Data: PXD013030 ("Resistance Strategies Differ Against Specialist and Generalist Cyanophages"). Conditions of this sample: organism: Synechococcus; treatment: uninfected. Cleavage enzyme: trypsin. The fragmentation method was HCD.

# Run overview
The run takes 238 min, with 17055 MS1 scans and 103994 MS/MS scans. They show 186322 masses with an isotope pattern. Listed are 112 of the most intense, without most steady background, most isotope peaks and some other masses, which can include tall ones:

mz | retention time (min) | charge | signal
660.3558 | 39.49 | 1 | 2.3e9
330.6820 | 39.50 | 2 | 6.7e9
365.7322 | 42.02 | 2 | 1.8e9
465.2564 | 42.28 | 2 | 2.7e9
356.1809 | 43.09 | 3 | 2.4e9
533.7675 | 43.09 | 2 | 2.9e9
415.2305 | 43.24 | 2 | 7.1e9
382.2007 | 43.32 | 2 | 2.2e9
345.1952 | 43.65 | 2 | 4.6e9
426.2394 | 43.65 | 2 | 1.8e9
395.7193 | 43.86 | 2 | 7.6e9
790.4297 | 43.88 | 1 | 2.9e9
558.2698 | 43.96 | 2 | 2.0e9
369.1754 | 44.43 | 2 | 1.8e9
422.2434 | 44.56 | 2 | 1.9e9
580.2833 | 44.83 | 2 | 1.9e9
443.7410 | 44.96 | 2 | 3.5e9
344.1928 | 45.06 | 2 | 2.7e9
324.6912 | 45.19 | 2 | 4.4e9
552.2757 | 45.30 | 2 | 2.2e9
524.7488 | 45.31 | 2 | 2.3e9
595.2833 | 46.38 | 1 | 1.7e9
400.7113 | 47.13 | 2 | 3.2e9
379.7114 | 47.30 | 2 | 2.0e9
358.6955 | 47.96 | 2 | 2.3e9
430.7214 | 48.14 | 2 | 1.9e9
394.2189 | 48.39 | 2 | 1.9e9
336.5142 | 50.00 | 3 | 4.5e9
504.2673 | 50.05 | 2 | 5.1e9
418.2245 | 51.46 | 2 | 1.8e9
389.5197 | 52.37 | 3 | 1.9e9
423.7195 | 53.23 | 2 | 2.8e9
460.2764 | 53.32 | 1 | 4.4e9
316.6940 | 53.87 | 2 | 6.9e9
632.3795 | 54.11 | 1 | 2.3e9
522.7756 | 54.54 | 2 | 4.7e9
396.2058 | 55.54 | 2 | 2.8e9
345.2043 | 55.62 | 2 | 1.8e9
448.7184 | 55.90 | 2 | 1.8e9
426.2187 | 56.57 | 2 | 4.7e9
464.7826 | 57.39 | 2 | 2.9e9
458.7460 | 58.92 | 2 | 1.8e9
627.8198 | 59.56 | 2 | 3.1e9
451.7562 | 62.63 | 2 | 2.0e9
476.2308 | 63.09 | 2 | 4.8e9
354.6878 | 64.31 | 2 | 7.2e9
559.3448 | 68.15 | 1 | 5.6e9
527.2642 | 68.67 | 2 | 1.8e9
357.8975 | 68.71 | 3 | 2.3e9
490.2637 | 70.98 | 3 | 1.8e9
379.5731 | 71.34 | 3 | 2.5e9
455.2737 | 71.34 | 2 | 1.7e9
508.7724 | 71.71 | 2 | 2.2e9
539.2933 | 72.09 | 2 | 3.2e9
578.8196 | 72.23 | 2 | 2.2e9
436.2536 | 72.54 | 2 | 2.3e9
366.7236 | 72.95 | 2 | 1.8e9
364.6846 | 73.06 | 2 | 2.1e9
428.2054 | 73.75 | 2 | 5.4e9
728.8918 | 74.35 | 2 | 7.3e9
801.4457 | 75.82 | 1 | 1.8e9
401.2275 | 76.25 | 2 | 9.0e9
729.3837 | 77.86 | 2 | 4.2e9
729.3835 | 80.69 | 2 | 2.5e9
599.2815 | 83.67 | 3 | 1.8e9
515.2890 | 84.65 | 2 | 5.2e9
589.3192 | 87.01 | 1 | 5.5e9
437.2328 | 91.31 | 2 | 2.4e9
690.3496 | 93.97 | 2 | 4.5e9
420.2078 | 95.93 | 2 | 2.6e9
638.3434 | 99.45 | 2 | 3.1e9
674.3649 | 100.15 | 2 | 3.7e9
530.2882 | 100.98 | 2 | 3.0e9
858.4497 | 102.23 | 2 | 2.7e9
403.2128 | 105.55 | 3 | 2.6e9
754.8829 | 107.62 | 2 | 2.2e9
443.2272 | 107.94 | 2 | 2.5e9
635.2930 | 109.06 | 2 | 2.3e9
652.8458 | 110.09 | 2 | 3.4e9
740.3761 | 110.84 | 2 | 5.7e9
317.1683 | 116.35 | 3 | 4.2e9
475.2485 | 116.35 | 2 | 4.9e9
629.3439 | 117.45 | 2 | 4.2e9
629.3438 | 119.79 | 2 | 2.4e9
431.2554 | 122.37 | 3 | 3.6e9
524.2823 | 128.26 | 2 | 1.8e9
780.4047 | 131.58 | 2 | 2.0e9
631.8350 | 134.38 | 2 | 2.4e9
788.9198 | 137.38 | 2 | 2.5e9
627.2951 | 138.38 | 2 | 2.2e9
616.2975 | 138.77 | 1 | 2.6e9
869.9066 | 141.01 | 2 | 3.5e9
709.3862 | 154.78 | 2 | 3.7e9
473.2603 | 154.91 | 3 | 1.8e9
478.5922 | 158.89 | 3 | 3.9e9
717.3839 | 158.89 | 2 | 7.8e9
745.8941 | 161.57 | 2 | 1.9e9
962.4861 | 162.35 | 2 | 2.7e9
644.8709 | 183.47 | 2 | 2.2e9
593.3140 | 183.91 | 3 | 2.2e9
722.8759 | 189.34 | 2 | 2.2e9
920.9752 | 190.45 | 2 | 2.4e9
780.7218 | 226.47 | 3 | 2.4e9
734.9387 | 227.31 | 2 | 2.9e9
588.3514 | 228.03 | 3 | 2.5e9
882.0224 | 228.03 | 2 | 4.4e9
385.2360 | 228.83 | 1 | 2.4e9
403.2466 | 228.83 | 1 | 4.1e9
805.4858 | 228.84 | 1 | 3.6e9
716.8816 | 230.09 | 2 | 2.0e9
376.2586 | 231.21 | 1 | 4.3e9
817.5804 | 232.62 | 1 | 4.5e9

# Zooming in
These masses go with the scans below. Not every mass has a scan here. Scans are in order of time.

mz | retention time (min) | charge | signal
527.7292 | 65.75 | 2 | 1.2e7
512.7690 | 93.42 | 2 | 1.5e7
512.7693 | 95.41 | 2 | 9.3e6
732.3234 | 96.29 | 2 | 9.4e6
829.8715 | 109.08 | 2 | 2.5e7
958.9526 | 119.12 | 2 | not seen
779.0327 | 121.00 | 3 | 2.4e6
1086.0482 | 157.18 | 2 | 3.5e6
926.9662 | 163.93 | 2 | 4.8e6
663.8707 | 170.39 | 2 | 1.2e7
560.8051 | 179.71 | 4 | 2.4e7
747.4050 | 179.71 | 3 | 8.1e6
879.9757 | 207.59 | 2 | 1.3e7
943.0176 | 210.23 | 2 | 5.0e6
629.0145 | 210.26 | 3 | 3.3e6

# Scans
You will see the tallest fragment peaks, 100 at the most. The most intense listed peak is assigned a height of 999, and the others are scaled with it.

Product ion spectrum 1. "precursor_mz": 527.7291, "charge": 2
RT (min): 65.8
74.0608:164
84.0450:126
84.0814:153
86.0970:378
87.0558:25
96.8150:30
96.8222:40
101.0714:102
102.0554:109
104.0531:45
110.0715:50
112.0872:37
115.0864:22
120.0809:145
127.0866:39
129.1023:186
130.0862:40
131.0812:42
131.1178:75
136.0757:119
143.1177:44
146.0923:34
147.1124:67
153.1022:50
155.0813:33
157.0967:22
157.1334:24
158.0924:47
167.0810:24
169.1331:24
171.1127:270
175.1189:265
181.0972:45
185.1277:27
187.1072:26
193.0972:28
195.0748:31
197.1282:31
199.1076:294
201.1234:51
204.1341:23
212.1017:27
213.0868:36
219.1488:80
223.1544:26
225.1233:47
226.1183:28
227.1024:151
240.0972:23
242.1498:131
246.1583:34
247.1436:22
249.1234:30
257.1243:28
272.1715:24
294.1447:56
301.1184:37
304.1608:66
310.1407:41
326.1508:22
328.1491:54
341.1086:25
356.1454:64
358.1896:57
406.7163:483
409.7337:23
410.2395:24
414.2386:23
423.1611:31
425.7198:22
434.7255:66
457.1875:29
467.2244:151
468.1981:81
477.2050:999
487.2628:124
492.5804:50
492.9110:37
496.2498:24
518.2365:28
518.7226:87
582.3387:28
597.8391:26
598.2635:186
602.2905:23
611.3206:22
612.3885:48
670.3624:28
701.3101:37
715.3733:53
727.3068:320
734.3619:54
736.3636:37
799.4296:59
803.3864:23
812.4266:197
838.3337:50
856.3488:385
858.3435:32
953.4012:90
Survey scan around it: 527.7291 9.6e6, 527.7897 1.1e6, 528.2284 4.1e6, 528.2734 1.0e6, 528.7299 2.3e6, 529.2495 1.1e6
Peaks accounted for:
175.1189 y1 +R
304.1608 y2 +E
467.2244 y3 +Y
598.2635 y4 +M
727.3068 y5 +E
856.3488 y6 +E
953.4012 y7 +P
477.2050 y7 2+
199.1076 b2 +TP
328.1491 b3 +E
457.1875 b4 +E
158.0924 y1-NH3
838.3337 y6-H2O
468.1981 y7-H2O 2+
181.0972 b2-H2O
310.1407 b3-H2O
74.0608 a1
171.1127 a2
518.7226 prec-H2O 2+
227.1024 internal PE
356.1454 internal PEE
84.0450 Imm-E-H2O
102.0554 Imm-E
104.0531 Imm-M
112.0872 Imm-R-NH3
136.0757 Imm-Y
Top candidate: TPEEMYER (prob. 0.99)

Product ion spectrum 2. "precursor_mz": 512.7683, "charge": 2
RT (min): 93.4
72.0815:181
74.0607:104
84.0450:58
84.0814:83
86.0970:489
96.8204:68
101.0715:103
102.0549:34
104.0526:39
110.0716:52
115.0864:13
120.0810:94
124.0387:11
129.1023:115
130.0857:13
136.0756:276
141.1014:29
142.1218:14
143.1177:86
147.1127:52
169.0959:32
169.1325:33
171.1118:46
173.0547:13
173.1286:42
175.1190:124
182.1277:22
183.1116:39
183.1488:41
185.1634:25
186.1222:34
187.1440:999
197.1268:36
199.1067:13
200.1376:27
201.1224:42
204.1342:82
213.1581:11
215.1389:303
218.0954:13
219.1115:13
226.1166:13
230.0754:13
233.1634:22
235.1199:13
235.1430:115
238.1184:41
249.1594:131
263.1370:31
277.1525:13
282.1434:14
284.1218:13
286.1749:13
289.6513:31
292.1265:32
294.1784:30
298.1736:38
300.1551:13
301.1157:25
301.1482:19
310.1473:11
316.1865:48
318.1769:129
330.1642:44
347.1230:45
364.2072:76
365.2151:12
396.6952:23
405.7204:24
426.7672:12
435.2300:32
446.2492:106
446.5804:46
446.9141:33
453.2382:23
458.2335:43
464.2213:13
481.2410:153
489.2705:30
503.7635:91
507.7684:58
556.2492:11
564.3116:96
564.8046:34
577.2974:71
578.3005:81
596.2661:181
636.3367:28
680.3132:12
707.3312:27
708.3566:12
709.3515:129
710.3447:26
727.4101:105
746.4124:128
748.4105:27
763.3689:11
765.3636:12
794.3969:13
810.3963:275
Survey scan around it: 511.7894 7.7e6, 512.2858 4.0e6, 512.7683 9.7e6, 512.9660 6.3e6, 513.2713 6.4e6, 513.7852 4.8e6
Peaks accounted for: -
Top candidate: not identified

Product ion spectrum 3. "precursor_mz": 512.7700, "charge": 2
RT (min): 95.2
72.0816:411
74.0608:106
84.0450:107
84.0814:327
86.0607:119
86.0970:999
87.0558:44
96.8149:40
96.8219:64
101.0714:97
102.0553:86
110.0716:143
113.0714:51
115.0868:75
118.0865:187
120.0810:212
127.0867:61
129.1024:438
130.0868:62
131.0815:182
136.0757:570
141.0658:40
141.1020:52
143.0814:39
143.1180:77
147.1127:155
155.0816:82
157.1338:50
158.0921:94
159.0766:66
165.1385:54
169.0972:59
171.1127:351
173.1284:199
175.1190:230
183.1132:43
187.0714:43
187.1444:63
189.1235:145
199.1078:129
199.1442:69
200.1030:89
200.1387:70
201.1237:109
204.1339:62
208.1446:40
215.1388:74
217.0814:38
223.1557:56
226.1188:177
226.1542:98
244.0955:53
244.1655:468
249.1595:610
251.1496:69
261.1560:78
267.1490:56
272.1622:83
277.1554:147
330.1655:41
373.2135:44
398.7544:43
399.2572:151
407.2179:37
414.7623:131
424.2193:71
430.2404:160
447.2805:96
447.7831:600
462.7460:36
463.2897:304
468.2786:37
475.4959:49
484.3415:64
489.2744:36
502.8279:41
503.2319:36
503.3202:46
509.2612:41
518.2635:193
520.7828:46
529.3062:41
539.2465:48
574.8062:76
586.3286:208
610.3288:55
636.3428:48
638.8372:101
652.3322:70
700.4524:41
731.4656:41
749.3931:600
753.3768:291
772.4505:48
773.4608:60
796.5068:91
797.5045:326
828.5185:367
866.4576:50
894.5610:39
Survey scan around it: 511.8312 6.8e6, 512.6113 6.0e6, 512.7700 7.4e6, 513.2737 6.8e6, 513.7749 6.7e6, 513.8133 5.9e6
Peaks accounted for:
147.1127 y1 +K
261.1560 y2 +N
424.2193 y3 +Y
539.2465 y4 +D
652.3322 y5 +L
753.3768 y6 +T
866.4576 y7 +L
159.0766 b1 +[Carbamidomethyl]-T
272.1622 b2 +L
373.2135 b3 +T
129.1024 y1-H2O
130.0868 y1-NH3
468.2786 b4-H2O
131.0815 a1
244.1655 a2
330.1655 internal TLD
74.0608 Imm-T
84.0814 Imm-K-NH3
86.0970 Imm-L/I
87.0558 Imm-N
136.0757 Imm-Y
Top candidate: [Carbamidomethyl]-TLTLDYNK (prob. 0.70)

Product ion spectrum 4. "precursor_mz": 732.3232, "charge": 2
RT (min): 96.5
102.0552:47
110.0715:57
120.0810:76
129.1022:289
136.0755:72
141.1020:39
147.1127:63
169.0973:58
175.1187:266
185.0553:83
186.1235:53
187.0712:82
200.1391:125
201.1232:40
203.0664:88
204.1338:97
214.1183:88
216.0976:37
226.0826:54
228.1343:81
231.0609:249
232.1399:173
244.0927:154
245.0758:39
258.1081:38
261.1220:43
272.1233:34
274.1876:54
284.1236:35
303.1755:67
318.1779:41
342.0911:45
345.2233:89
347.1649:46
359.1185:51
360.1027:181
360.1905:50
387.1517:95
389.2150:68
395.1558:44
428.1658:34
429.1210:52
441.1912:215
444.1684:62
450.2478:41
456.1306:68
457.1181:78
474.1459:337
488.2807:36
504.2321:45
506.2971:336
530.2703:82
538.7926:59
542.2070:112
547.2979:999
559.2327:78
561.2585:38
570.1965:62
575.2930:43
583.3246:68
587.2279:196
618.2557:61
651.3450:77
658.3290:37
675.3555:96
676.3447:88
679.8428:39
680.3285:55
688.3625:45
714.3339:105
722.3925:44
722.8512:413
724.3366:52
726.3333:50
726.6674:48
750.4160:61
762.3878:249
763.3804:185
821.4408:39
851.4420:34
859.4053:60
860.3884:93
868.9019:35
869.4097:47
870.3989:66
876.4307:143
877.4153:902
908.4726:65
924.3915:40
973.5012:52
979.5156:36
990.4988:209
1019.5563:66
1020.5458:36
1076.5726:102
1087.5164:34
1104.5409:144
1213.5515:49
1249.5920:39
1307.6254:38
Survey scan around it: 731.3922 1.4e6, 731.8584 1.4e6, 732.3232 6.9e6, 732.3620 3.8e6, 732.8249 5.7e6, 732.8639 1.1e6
Peaks accounted for:
175.1187 y1 +R
303.1755 y2 +Q
450.2478 y3 +F
547.2979 y4 +P
675.3555 y5 +Q
762.3878 y6 +S
877.4153 y7 +N[Deamidated]
990.4988 y8 +I
1104.5409 y9 +N
231.0609 b2 +DD
360.1027 b3 +E
474.1459 b4 +N
587.2279 b5 +I
530.2703 y4-NH3
658.3290 y5-NH3
859.4053 y7-H2O
860.3884 y7-NH3
1087.5164 y9-NH3
342.0911 b3-H2O
456.1306 b4-H2O
457.1181 b4-NH3
203.0664 a2
559.2327 a5
200.1391 internal NI-CO
216.0976 internal SQ
226.0826 internal EN-H2O
228.1343 internal NI
244.0927 internal EN
245.0758 internal DE
359.1185 internal DEN
102.0552 Imm-E
120.0810 Imm-F
Top candidate: DDENIN[Deamidated]SQPFQR (prob. 0.90) / DDENINSQ[Deamidated]PFQR (prob. 0.05)

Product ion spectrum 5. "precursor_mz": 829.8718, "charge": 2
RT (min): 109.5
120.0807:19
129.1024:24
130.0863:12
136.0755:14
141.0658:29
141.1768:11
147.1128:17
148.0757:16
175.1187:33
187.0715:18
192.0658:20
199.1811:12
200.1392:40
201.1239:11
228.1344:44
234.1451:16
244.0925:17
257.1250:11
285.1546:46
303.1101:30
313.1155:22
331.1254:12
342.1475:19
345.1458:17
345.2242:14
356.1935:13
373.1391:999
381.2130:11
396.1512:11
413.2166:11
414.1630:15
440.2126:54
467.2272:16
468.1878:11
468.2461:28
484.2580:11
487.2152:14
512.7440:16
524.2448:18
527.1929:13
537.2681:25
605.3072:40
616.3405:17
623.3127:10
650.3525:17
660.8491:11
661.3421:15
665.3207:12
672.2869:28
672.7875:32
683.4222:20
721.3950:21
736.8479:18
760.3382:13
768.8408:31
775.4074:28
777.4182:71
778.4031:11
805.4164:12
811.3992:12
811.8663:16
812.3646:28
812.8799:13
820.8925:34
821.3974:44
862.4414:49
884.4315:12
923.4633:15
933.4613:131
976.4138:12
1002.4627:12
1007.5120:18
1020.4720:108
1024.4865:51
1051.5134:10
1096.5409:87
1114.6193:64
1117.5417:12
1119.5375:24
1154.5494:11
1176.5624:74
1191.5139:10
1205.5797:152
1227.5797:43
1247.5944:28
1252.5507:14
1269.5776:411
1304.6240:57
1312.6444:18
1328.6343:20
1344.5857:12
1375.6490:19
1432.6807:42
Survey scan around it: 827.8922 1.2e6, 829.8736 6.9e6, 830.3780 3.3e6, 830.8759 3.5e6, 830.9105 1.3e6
Peaks accounted for:
147.1128 y1 +K
234.1451 y2 +S
381.2130 y3 +F
468.2461 y4 +S
605.3072 y5 +H
775.4074 y7 +GL
862.4414 y8 +S
1096.5409 y10 +YA
1227.5797 y11 +M
1328.6343 y12 +T
736.8479 y14 2+ +GS
187.0715 b2 +GE
244.0925 b3 +G
331.1254 b4 +S
1191.5139 b12
129.1024 y1-H2O
130.0863 y1-NH3
313.1155 b4-H2O
414.1630 b5-H2O
120.0807 Imm-F
136.0755 Imm-Y
Top candidate: GEGSTMYASGLHSFSK (prob. 0.90)

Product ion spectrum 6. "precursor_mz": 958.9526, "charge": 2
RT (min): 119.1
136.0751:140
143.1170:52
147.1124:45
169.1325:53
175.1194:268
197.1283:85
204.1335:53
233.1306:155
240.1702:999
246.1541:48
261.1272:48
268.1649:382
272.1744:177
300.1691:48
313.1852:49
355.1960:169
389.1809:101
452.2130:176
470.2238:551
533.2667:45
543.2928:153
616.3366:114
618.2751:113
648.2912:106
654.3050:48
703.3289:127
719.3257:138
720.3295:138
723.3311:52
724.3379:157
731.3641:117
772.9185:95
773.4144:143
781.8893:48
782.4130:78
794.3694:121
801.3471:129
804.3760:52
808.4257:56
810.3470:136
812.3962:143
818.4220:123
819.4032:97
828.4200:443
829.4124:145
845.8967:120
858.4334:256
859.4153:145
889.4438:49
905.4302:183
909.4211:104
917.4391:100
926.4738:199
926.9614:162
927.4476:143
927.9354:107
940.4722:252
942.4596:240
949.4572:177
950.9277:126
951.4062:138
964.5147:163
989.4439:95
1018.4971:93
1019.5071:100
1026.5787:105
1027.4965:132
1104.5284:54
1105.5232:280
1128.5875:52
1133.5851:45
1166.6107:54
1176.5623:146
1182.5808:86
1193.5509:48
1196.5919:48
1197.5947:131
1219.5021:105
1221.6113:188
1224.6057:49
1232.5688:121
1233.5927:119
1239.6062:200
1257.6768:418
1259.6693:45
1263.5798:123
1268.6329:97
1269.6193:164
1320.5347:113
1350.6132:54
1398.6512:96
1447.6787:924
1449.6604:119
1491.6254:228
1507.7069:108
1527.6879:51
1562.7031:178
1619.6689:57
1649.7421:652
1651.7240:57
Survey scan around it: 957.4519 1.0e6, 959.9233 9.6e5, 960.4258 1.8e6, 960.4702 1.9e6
Peaks accounted for:
175.1194 y1 +R
246.1541 y2 +A
616.3366 y5 +EQL
731.3641 y6 +D
828.4200 y7 +P
942.4596 y8 +N
1105.5232 y9 +Y
1176.5623 y10 +A
1263.5798 y11 +S
1350.6132 y12 +S
1447.6787 y13 +P
724.3379 y13 2+
1562.7031 y14 +D
1649.7421 y15 +S
268.1649 b2 +[Carbamidomethyl]-PI
355.1960 b3 +S
470.2238 b4 +D
654.3050 b6 +PS
452.2130 b4-H2O
723.3311 b7-H2O
794.3694 b8-H2O
240.1702 a2
313.1852 internal QLA
136.0751 Imm-Y
Top candidate: [Carbamidomethyl]-PISDPSSAYNPDEQLAR (prob. 0.70)

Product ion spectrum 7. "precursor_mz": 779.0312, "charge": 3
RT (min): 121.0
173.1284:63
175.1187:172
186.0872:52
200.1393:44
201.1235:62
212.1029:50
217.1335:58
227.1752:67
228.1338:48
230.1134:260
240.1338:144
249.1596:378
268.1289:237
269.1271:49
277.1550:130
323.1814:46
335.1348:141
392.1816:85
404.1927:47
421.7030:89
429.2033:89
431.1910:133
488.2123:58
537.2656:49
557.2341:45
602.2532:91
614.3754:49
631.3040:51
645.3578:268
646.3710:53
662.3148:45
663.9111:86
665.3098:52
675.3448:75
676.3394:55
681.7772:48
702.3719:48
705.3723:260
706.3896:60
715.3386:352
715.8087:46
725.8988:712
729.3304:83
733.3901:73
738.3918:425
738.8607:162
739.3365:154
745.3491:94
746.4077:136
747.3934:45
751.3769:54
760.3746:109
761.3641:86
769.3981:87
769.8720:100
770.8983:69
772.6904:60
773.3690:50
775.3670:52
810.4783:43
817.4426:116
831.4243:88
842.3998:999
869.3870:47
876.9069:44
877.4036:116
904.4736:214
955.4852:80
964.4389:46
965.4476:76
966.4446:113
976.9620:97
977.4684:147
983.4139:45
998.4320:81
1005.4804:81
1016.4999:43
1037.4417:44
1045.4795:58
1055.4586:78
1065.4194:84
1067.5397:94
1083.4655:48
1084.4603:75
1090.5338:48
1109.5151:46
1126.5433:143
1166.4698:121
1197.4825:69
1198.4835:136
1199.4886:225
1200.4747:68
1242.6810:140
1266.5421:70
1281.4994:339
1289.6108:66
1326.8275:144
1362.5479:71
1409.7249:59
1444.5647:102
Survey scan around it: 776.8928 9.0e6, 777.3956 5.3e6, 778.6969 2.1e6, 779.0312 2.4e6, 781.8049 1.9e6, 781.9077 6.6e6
Peaks accounted for:
645.3578 y6
323.1814 y6 2+
746.4077 y7 +T
817.4426 y8 +A
904.4736 y9 +S
1067.5397 y10 +Y
869.3870 b7
998.4320 b8 +E
1055.4586 b9 +G
1266.5421 b11 +PN
631.3040 y12-NH3 2+
1037.4417 b9-H2O
217.1335 a2
772.6904 prec-NH3 3+
Top candidate: FPYTTQMEGPNYSATPEGKSK with an M+2 precursor (prob. 0.85)

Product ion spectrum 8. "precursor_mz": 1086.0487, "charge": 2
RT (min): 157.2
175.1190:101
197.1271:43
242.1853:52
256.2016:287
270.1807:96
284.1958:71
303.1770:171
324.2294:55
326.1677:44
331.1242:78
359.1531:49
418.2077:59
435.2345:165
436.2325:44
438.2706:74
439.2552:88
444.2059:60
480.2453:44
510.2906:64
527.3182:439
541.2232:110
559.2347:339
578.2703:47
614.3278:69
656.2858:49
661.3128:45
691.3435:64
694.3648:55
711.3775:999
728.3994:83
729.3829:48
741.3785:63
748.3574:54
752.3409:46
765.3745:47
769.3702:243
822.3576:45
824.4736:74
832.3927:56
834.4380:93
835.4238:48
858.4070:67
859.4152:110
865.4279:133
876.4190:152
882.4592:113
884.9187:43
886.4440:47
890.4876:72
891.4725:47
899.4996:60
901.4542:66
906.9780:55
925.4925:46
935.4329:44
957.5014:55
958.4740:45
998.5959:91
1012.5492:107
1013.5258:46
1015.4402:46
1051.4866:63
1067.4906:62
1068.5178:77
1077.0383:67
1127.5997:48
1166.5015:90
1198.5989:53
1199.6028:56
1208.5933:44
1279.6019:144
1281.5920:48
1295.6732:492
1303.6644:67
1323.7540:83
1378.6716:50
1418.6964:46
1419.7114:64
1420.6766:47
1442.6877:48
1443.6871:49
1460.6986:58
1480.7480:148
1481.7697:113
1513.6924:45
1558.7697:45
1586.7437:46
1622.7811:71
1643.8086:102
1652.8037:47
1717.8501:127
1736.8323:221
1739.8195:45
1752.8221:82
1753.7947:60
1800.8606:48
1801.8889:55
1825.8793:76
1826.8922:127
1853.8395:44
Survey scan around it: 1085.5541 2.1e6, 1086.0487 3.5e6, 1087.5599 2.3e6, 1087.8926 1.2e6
Peaks accounted for:
175.1190 y1 +R
303.1770 y2 +Q
418.2077 y3 +D
614.3278 y5 +PV
711.3775 y6 +P
824.4736 y7 +L
925.4925 y8 +T
1012.5492 y9 +S
1198.5989 y10 +W
1295.6732 y11 +P
1480.7480 y13 +GQ
1643.8086 y14 +Y
886.4440 y15 2+ +Q
691.3435 b6
748.3574 b7 +G
876.4190 b8 +Q
1460.6986 b13
694.3648 y6-NH3
858.4070 b8-H2O
1442.6877 b13-H2O
1443.6871 b13-NH3
1736.8323 b16-NH3
1077.0383 prec-H2O 2+
1199.6028 y10 iso1
Top candidate: LAQSQYGQPWSTLPPVDQR (prob. 0.99)

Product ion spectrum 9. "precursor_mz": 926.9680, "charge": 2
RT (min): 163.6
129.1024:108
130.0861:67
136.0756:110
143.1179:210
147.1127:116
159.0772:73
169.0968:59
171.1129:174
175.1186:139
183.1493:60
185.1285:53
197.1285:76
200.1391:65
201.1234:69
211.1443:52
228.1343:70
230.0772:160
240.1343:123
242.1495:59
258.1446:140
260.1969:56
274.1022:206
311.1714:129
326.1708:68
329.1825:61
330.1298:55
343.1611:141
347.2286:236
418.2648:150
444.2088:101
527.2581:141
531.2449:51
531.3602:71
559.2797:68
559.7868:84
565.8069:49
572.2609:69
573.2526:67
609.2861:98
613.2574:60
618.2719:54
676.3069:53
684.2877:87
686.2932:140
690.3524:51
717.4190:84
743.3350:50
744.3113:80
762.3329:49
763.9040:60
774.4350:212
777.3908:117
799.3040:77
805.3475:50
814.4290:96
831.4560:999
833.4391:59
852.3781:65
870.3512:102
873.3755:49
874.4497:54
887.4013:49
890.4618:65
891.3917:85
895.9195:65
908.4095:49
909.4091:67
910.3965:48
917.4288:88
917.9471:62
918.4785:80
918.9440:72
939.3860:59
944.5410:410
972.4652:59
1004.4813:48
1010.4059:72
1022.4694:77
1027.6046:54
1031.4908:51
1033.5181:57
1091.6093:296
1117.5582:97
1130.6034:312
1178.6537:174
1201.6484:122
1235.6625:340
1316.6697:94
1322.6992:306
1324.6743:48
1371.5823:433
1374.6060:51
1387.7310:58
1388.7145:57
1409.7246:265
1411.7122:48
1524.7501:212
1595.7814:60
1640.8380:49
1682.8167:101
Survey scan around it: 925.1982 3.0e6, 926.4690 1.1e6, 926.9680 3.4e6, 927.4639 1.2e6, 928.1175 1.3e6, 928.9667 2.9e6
Peaks accounted for:
147.1127 y1 +K
260.1969 y2 +L
347.2286 y3 +S
418.2648 y4 +A
717.4190 y7 +GEL
774.4350 y8 +G
831.4560 y9 +G
944.5410 y10 +I
1091.6093 y11 +F
1178.6537 y12 +S
1235.6625 y13 +G
1322.6992 y14 +S
1409.7246 y15 +S
1524.7501 y16 +D
1595.7814 y17 +A
1682.8167 y18 +S
171.1129 b2 +AV
258.1446 b3 +S
329.1825 b4 +A
444.2088 b5 +D
531.2449 b6 +S
618.2719 b7 +S
762.3329 b9 +GS
1022.4694 b11 +FI
129.1024 y1-H2O
130.0861 y1-NH3
814.4290 y9-NH3
240.1343 b3-H2O
311.1714 b4-H2O
744.3113 b9-H2O
891.3917 b10-H2O
143.1179 a2
159.0772 internal SA
185.1285 internal LA
201.1234 internal SL
228.1343 internal IGG
274.1022 internal SAD
Top candidate: AVSADSSGSFIGGGELASLK (prob. 0.99)

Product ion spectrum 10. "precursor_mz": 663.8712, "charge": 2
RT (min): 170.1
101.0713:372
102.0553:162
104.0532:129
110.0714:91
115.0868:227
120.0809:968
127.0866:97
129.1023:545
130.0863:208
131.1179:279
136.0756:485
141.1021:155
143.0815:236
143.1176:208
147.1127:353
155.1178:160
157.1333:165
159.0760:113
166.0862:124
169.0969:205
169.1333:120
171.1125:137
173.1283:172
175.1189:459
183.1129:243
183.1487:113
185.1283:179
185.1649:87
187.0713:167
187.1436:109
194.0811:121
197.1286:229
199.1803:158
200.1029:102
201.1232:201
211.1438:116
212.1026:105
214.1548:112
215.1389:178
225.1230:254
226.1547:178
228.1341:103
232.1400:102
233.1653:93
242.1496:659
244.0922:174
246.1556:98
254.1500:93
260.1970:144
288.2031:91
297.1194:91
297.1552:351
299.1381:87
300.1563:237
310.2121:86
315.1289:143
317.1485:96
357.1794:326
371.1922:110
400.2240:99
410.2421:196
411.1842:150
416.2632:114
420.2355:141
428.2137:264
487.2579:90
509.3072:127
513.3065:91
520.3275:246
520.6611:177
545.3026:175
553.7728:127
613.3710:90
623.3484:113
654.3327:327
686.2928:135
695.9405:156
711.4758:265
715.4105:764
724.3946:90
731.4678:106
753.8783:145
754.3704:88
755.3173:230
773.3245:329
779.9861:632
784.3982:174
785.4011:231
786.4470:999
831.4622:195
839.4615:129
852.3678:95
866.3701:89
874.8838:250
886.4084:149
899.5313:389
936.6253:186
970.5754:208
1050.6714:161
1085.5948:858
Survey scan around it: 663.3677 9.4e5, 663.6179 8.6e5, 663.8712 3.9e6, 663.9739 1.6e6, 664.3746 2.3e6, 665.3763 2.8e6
Peaks accounted for:
175.1189 y1 +R
246.1556 y2 +A
416.2632 y4 +AV
545.3026 y5 +E
715.4105 y7 +GL
786.4470 y8 +A
899.5313 y9 +L
970.5754 y10 +A
1085.5948 y11 +D
242.1496 b2 +LQ
357.1794 b3 +D
428.2137 b4 +A
225.1230 b2-NH3
411.1842 b4-NH3
214.1548 a2
300.1563 internal DAL
315.1289 internal QDA
371.1922 internal DALA
101.0713 Imm-Q
102.0553 Imm-E
Top candidate: LQDALAGLEAVAR (prob. 0.99)

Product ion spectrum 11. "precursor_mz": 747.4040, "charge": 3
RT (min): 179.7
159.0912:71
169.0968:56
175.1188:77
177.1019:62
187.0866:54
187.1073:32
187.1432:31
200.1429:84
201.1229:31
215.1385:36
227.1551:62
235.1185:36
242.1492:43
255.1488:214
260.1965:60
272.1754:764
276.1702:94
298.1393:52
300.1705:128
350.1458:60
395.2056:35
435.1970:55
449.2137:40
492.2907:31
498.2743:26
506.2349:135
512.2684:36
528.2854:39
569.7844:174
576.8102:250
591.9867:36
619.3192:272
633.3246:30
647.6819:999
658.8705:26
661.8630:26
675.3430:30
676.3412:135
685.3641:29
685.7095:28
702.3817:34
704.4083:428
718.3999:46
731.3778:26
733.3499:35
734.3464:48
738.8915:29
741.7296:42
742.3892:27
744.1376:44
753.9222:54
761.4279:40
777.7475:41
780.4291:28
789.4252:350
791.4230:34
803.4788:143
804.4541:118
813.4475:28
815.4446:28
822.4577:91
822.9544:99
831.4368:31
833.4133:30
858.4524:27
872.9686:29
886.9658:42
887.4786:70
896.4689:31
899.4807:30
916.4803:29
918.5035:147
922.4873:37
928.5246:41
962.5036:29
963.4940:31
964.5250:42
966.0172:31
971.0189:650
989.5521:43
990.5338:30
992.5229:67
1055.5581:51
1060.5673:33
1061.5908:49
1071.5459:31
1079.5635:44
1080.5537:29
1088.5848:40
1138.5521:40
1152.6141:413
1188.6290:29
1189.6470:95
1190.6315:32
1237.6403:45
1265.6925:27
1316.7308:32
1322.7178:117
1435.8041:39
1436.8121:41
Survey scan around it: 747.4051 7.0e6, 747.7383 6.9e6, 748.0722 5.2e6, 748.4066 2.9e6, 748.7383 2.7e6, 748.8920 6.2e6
Peaks accounted for:
175.1188 y1 +R
395.2056 y3 +GY
704.4083 y6 +PVL
803.4788 y7 +V
918.5035 y8 +D
1055.5581 y9 +H
528.2854 y9 2+
1152.6141 y10 +P
576.8102 y10 2+
1265.6925 y11 +I
1435.8041 y13 +IG
718.3999 y13 2+
753.9222 y14 2+ +A
822.4577 y15 2+ +H
886.9658 y16 2+ +E
922.4873 y17 2+ +A
971.0189 y18 2+ +P
647.6819 y18 3+
300.1705 b2 +WI
1088.5848 b10
1322.7178 b12 +PH
661.8630 b12 2+
813.4475 y15-H2O 2+
962.5036 y18-NH3 2+
272.1754 a2
741.7296 prec-NH3 3+
169.0968 internal PA
235.1185 internal PH
242.1492 internal AIG
298.1393 internal PAE
350.1458 internal PHD
435.1970 internal PAEH
449.2137 internal PHDV
506.2349 internal PAEHA
619.3192 internal PAEHAI
159.0912 Imm-W
822.9544 y15 2+ iso1
1436.8121 y13 iso1
Top candidate: WIPAEHAIGIPHDVPVLGYR (prob. 0.99)

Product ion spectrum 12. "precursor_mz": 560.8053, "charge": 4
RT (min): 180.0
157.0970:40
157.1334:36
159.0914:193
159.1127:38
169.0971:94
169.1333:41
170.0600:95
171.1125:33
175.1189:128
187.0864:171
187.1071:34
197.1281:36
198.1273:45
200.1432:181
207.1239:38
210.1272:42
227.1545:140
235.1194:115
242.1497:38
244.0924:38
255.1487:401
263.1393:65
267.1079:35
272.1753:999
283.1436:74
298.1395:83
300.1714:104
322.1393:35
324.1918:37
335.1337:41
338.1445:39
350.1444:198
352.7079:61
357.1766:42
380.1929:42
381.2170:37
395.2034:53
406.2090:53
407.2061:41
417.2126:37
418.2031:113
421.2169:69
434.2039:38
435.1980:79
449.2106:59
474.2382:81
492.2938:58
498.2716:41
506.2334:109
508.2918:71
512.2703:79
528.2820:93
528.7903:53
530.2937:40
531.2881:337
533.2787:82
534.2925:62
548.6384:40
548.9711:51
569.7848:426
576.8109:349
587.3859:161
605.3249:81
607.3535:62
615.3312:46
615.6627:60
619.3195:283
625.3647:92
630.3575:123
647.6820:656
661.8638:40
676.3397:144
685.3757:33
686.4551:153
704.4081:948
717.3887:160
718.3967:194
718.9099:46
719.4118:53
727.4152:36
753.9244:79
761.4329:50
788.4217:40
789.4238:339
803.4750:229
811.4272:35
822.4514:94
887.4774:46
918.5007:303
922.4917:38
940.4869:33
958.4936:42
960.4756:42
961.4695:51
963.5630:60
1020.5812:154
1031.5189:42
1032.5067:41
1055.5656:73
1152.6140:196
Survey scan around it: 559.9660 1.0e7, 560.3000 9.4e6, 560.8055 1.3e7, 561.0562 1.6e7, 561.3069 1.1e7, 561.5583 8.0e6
The same neutral mass as scan 11, at another charge and at about the same time. The peaks in common include scan 11's y9, y9 2+, y10, y10 2+, y14 2+, y15 2+, y17 2+ and y18 3+.
Peaks accounted for:
175.1189 y1 +R
395.2034 y3 +GY
508.2918 y4 +L
607.3535 y5 +V
704.4081 y6 +P
352.7079 y6 2+
803.4750 y7 +V
1055.5656 y9 +HD
528.2820 y9 2+
1152.6140 y10 +P
576.8109 y10 2+
753.9244 y14 2+
822.4514 y15 2+ +H
548.6384 y15 3+
922.4917 y17 2+ +AE
615.3312 y17 3+
647.6820 y18 3+ +P
685.3757 y19 3+ +I
300.1714 b2 +WI
272.1753 a2
169.0971 internal PA
169.1333 internal VP-CO
171.1125 internal IG
197.1281 internal VP
207.1239 internal PH-CO
235.1194 internal PH
242.1497 internal AIG
267.1079 internal EH
298.1395 internal PAE
338.1445 internal AEH
350.1444 internal PHD
435.1980 internal PAEH
449.2106 internal PHDV
506.2334 internal PAEHA
530.2937 internal PVLGY
619.3195 internal PAEHAI
159.0914 Imm-W
548.9711 y15 3+ iso1
615.6627 y17 3+ iso1
Top candidate: WIPAEHAIGIPHDVPVLGYR (prob. 0.99)

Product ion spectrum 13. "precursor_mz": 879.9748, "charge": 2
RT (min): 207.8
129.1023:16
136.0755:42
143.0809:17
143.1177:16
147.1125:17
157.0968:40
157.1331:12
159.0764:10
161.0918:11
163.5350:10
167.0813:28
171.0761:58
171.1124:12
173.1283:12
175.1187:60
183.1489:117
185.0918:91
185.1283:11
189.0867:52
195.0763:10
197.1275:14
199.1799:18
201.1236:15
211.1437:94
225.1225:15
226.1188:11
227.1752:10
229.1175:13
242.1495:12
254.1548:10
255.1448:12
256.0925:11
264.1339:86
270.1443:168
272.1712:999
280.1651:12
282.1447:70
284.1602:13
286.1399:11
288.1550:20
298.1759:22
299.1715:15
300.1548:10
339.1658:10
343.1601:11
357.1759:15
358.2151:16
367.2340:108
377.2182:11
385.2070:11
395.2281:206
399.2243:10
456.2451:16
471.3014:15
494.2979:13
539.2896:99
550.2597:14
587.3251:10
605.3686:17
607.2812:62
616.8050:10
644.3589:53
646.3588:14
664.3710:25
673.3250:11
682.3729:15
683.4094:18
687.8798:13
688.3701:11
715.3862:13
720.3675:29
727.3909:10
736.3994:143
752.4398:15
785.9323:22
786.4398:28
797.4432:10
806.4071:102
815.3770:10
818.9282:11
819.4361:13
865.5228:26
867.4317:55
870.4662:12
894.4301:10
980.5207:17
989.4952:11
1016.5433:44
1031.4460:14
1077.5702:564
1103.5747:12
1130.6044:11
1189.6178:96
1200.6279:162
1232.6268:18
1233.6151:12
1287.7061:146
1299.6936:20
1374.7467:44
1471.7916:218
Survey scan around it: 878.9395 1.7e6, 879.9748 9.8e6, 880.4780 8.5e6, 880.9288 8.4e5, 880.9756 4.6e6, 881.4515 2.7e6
Peaks accounted for:
175.1187 y1 +R
272.1712 y2 +P
550.2597 y4 +YD
607.2812 y5 +G
720.3675 y6 +I
867.4317 y7 +F
980.5207 y8 +I
1077.5702 y9 +P
539.2896 y9 2+
1287.7061 y11 +PI
644.3589 y11 2+
1374.7467 y12 +S
687.8798 y12 2+
1471.7916 y13 +P
736.3994 y13 2+
785.9323 y14 2+ +V
189.0867 b2 +ST
288.1550 b3 +V
385.2070 b4 +P
682.3729 b7 +SPI
255.1448 y2-NH3
727.3909 y13-H2O 2+
171.0761 b2-H2O
270.1443 b3-H2O
664.3710 b7-H2O
161.0918 a2
143.1177 internal IG-CO
157.0968 internal PS-CO
167.0813 internal PS-H2O
171.1124 internal IG
173.1283 internal TV-CO
183.1489 internal PI-CO
185.0918 internal PS
197.1275 internal VP
201.1236 internal TV
211.1437 internal PI
264.1339 internal PSP-H2O
280.1651 internal TVP-H2O
282.1447 internal PSP
284.1602 internal VPS
298.1759 internal TVP
395.2281 internal PSPI
605.3686 internal PSPIPI
136.0755 Imm-Y
786.4398 y14 2+ iso1
Top candidate: STVPSPIPIFIGYDPR (prob. 0.99)

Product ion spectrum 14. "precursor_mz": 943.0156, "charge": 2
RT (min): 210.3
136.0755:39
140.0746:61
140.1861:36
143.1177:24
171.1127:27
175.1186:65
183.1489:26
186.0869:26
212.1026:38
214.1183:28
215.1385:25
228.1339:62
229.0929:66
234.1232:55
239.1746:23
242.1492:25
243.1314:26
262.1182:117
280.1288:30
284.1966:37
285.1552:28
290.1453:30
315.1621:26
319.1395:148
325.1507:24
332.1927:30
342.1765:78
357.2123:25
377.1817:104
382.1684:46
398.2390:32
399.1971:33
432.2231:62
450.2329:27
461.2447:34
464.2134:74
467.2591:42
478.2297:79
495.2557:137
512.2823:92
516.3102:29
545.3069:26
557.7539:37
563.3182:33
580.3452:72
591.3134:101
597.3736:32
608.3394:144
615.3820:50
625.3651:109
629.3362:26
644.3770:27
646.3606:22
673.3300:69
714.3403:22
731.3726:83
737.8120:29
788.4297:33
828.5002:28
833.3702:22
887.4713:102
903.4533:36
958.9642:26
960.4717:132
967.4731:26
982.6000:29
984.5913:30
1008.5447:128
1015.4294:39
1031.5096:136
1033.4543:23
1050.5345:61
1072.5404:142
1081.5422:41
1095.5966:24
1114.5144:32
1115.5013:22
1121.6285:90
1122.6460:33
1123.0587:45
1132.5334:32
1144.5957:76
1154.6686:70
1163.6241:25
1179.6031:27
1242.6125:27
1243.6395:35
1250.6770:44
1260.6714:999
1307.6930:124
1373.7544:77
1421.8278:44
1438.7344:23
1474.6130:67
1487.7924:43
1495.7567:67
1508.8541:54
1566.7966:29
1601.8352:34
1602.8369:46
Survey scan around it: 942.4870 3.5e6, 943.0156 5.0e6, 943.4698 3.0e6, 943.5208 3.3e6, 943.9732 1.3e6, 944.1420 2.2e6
Peaks accounted for:
280.1288 y2 +NF
377.1817 y3 +P
464.2134 y4 +S
731.3726 y7 +PGI
887.4713 y8 +R
1050.5345 y9 +Y
1163.6241 y10 +L
1260.6714 y11 +P
1373.7544 y12 +L
1487.7924 y13 +N
1601.8352 y14 +N
171.1127 b2 +GL
284.1966 b3 +I
398.2390 b4 +N
512.2823 b5 +N
625.3651 b6 +L
1154.6686 b10
1421.8278 b13 +PGI
1508.8541 b14 +S
262.1182 y2-H2O
714.3403 y7-NH3
1243.6395 y11-NH3
495.2557 b5-NH3
608.3394 b6-NH3
646.3606 b12-NH3 2+
143.1177 a2
597.3736 a6
212.1026 internal PN
228.1339 internal IN
229.0929 internal NN
342.1765 internal INN
136.0755 Imm-Y
1602.8369 y14 iso1
Top candidate: GLINNLPLYRPGISPNF (prob. 0.99)

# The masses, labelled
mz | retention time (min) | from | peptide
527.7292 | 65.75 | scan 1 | TPEEMYER
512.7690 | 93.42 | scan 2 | unlabelled
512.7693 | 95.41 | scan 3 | [Carbamidomethyl]-TLTLDYNK (uncertain)
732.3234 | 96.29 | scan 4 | DDENIN[Deamidated]SQPFQR (site uncertain)
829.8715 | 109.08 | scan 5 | GEGSTMYASGLHSFSK
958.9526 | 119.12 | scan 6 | [Carbamidomethyl]-PISDPSSAYNPDEQLAR (uncertain)
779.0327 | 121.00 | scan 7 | FPYTTQMEGPNYSATPEGKSK with an M+2 precursor
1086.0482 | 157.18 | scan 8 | LAQSQYGQPWSTLPPVDQR
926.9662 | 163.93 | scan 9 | AVSADSSGSFIGGGELASLK
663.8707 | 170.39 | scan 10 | LQDALAGLEAVAR
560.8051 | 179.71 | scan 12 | WIPAEHAIGIPHDVPVLGYR
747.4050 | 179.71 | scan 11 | WIPAEHAIGIPHDVPVLGYR
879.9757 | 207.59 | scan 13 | STVPSPIPIFIGYDPR
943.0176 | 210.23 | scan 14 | GLINNLPLYRPGISPNF
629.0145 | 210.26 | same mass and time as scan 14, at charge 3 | GLINNLPLYRPGISPNF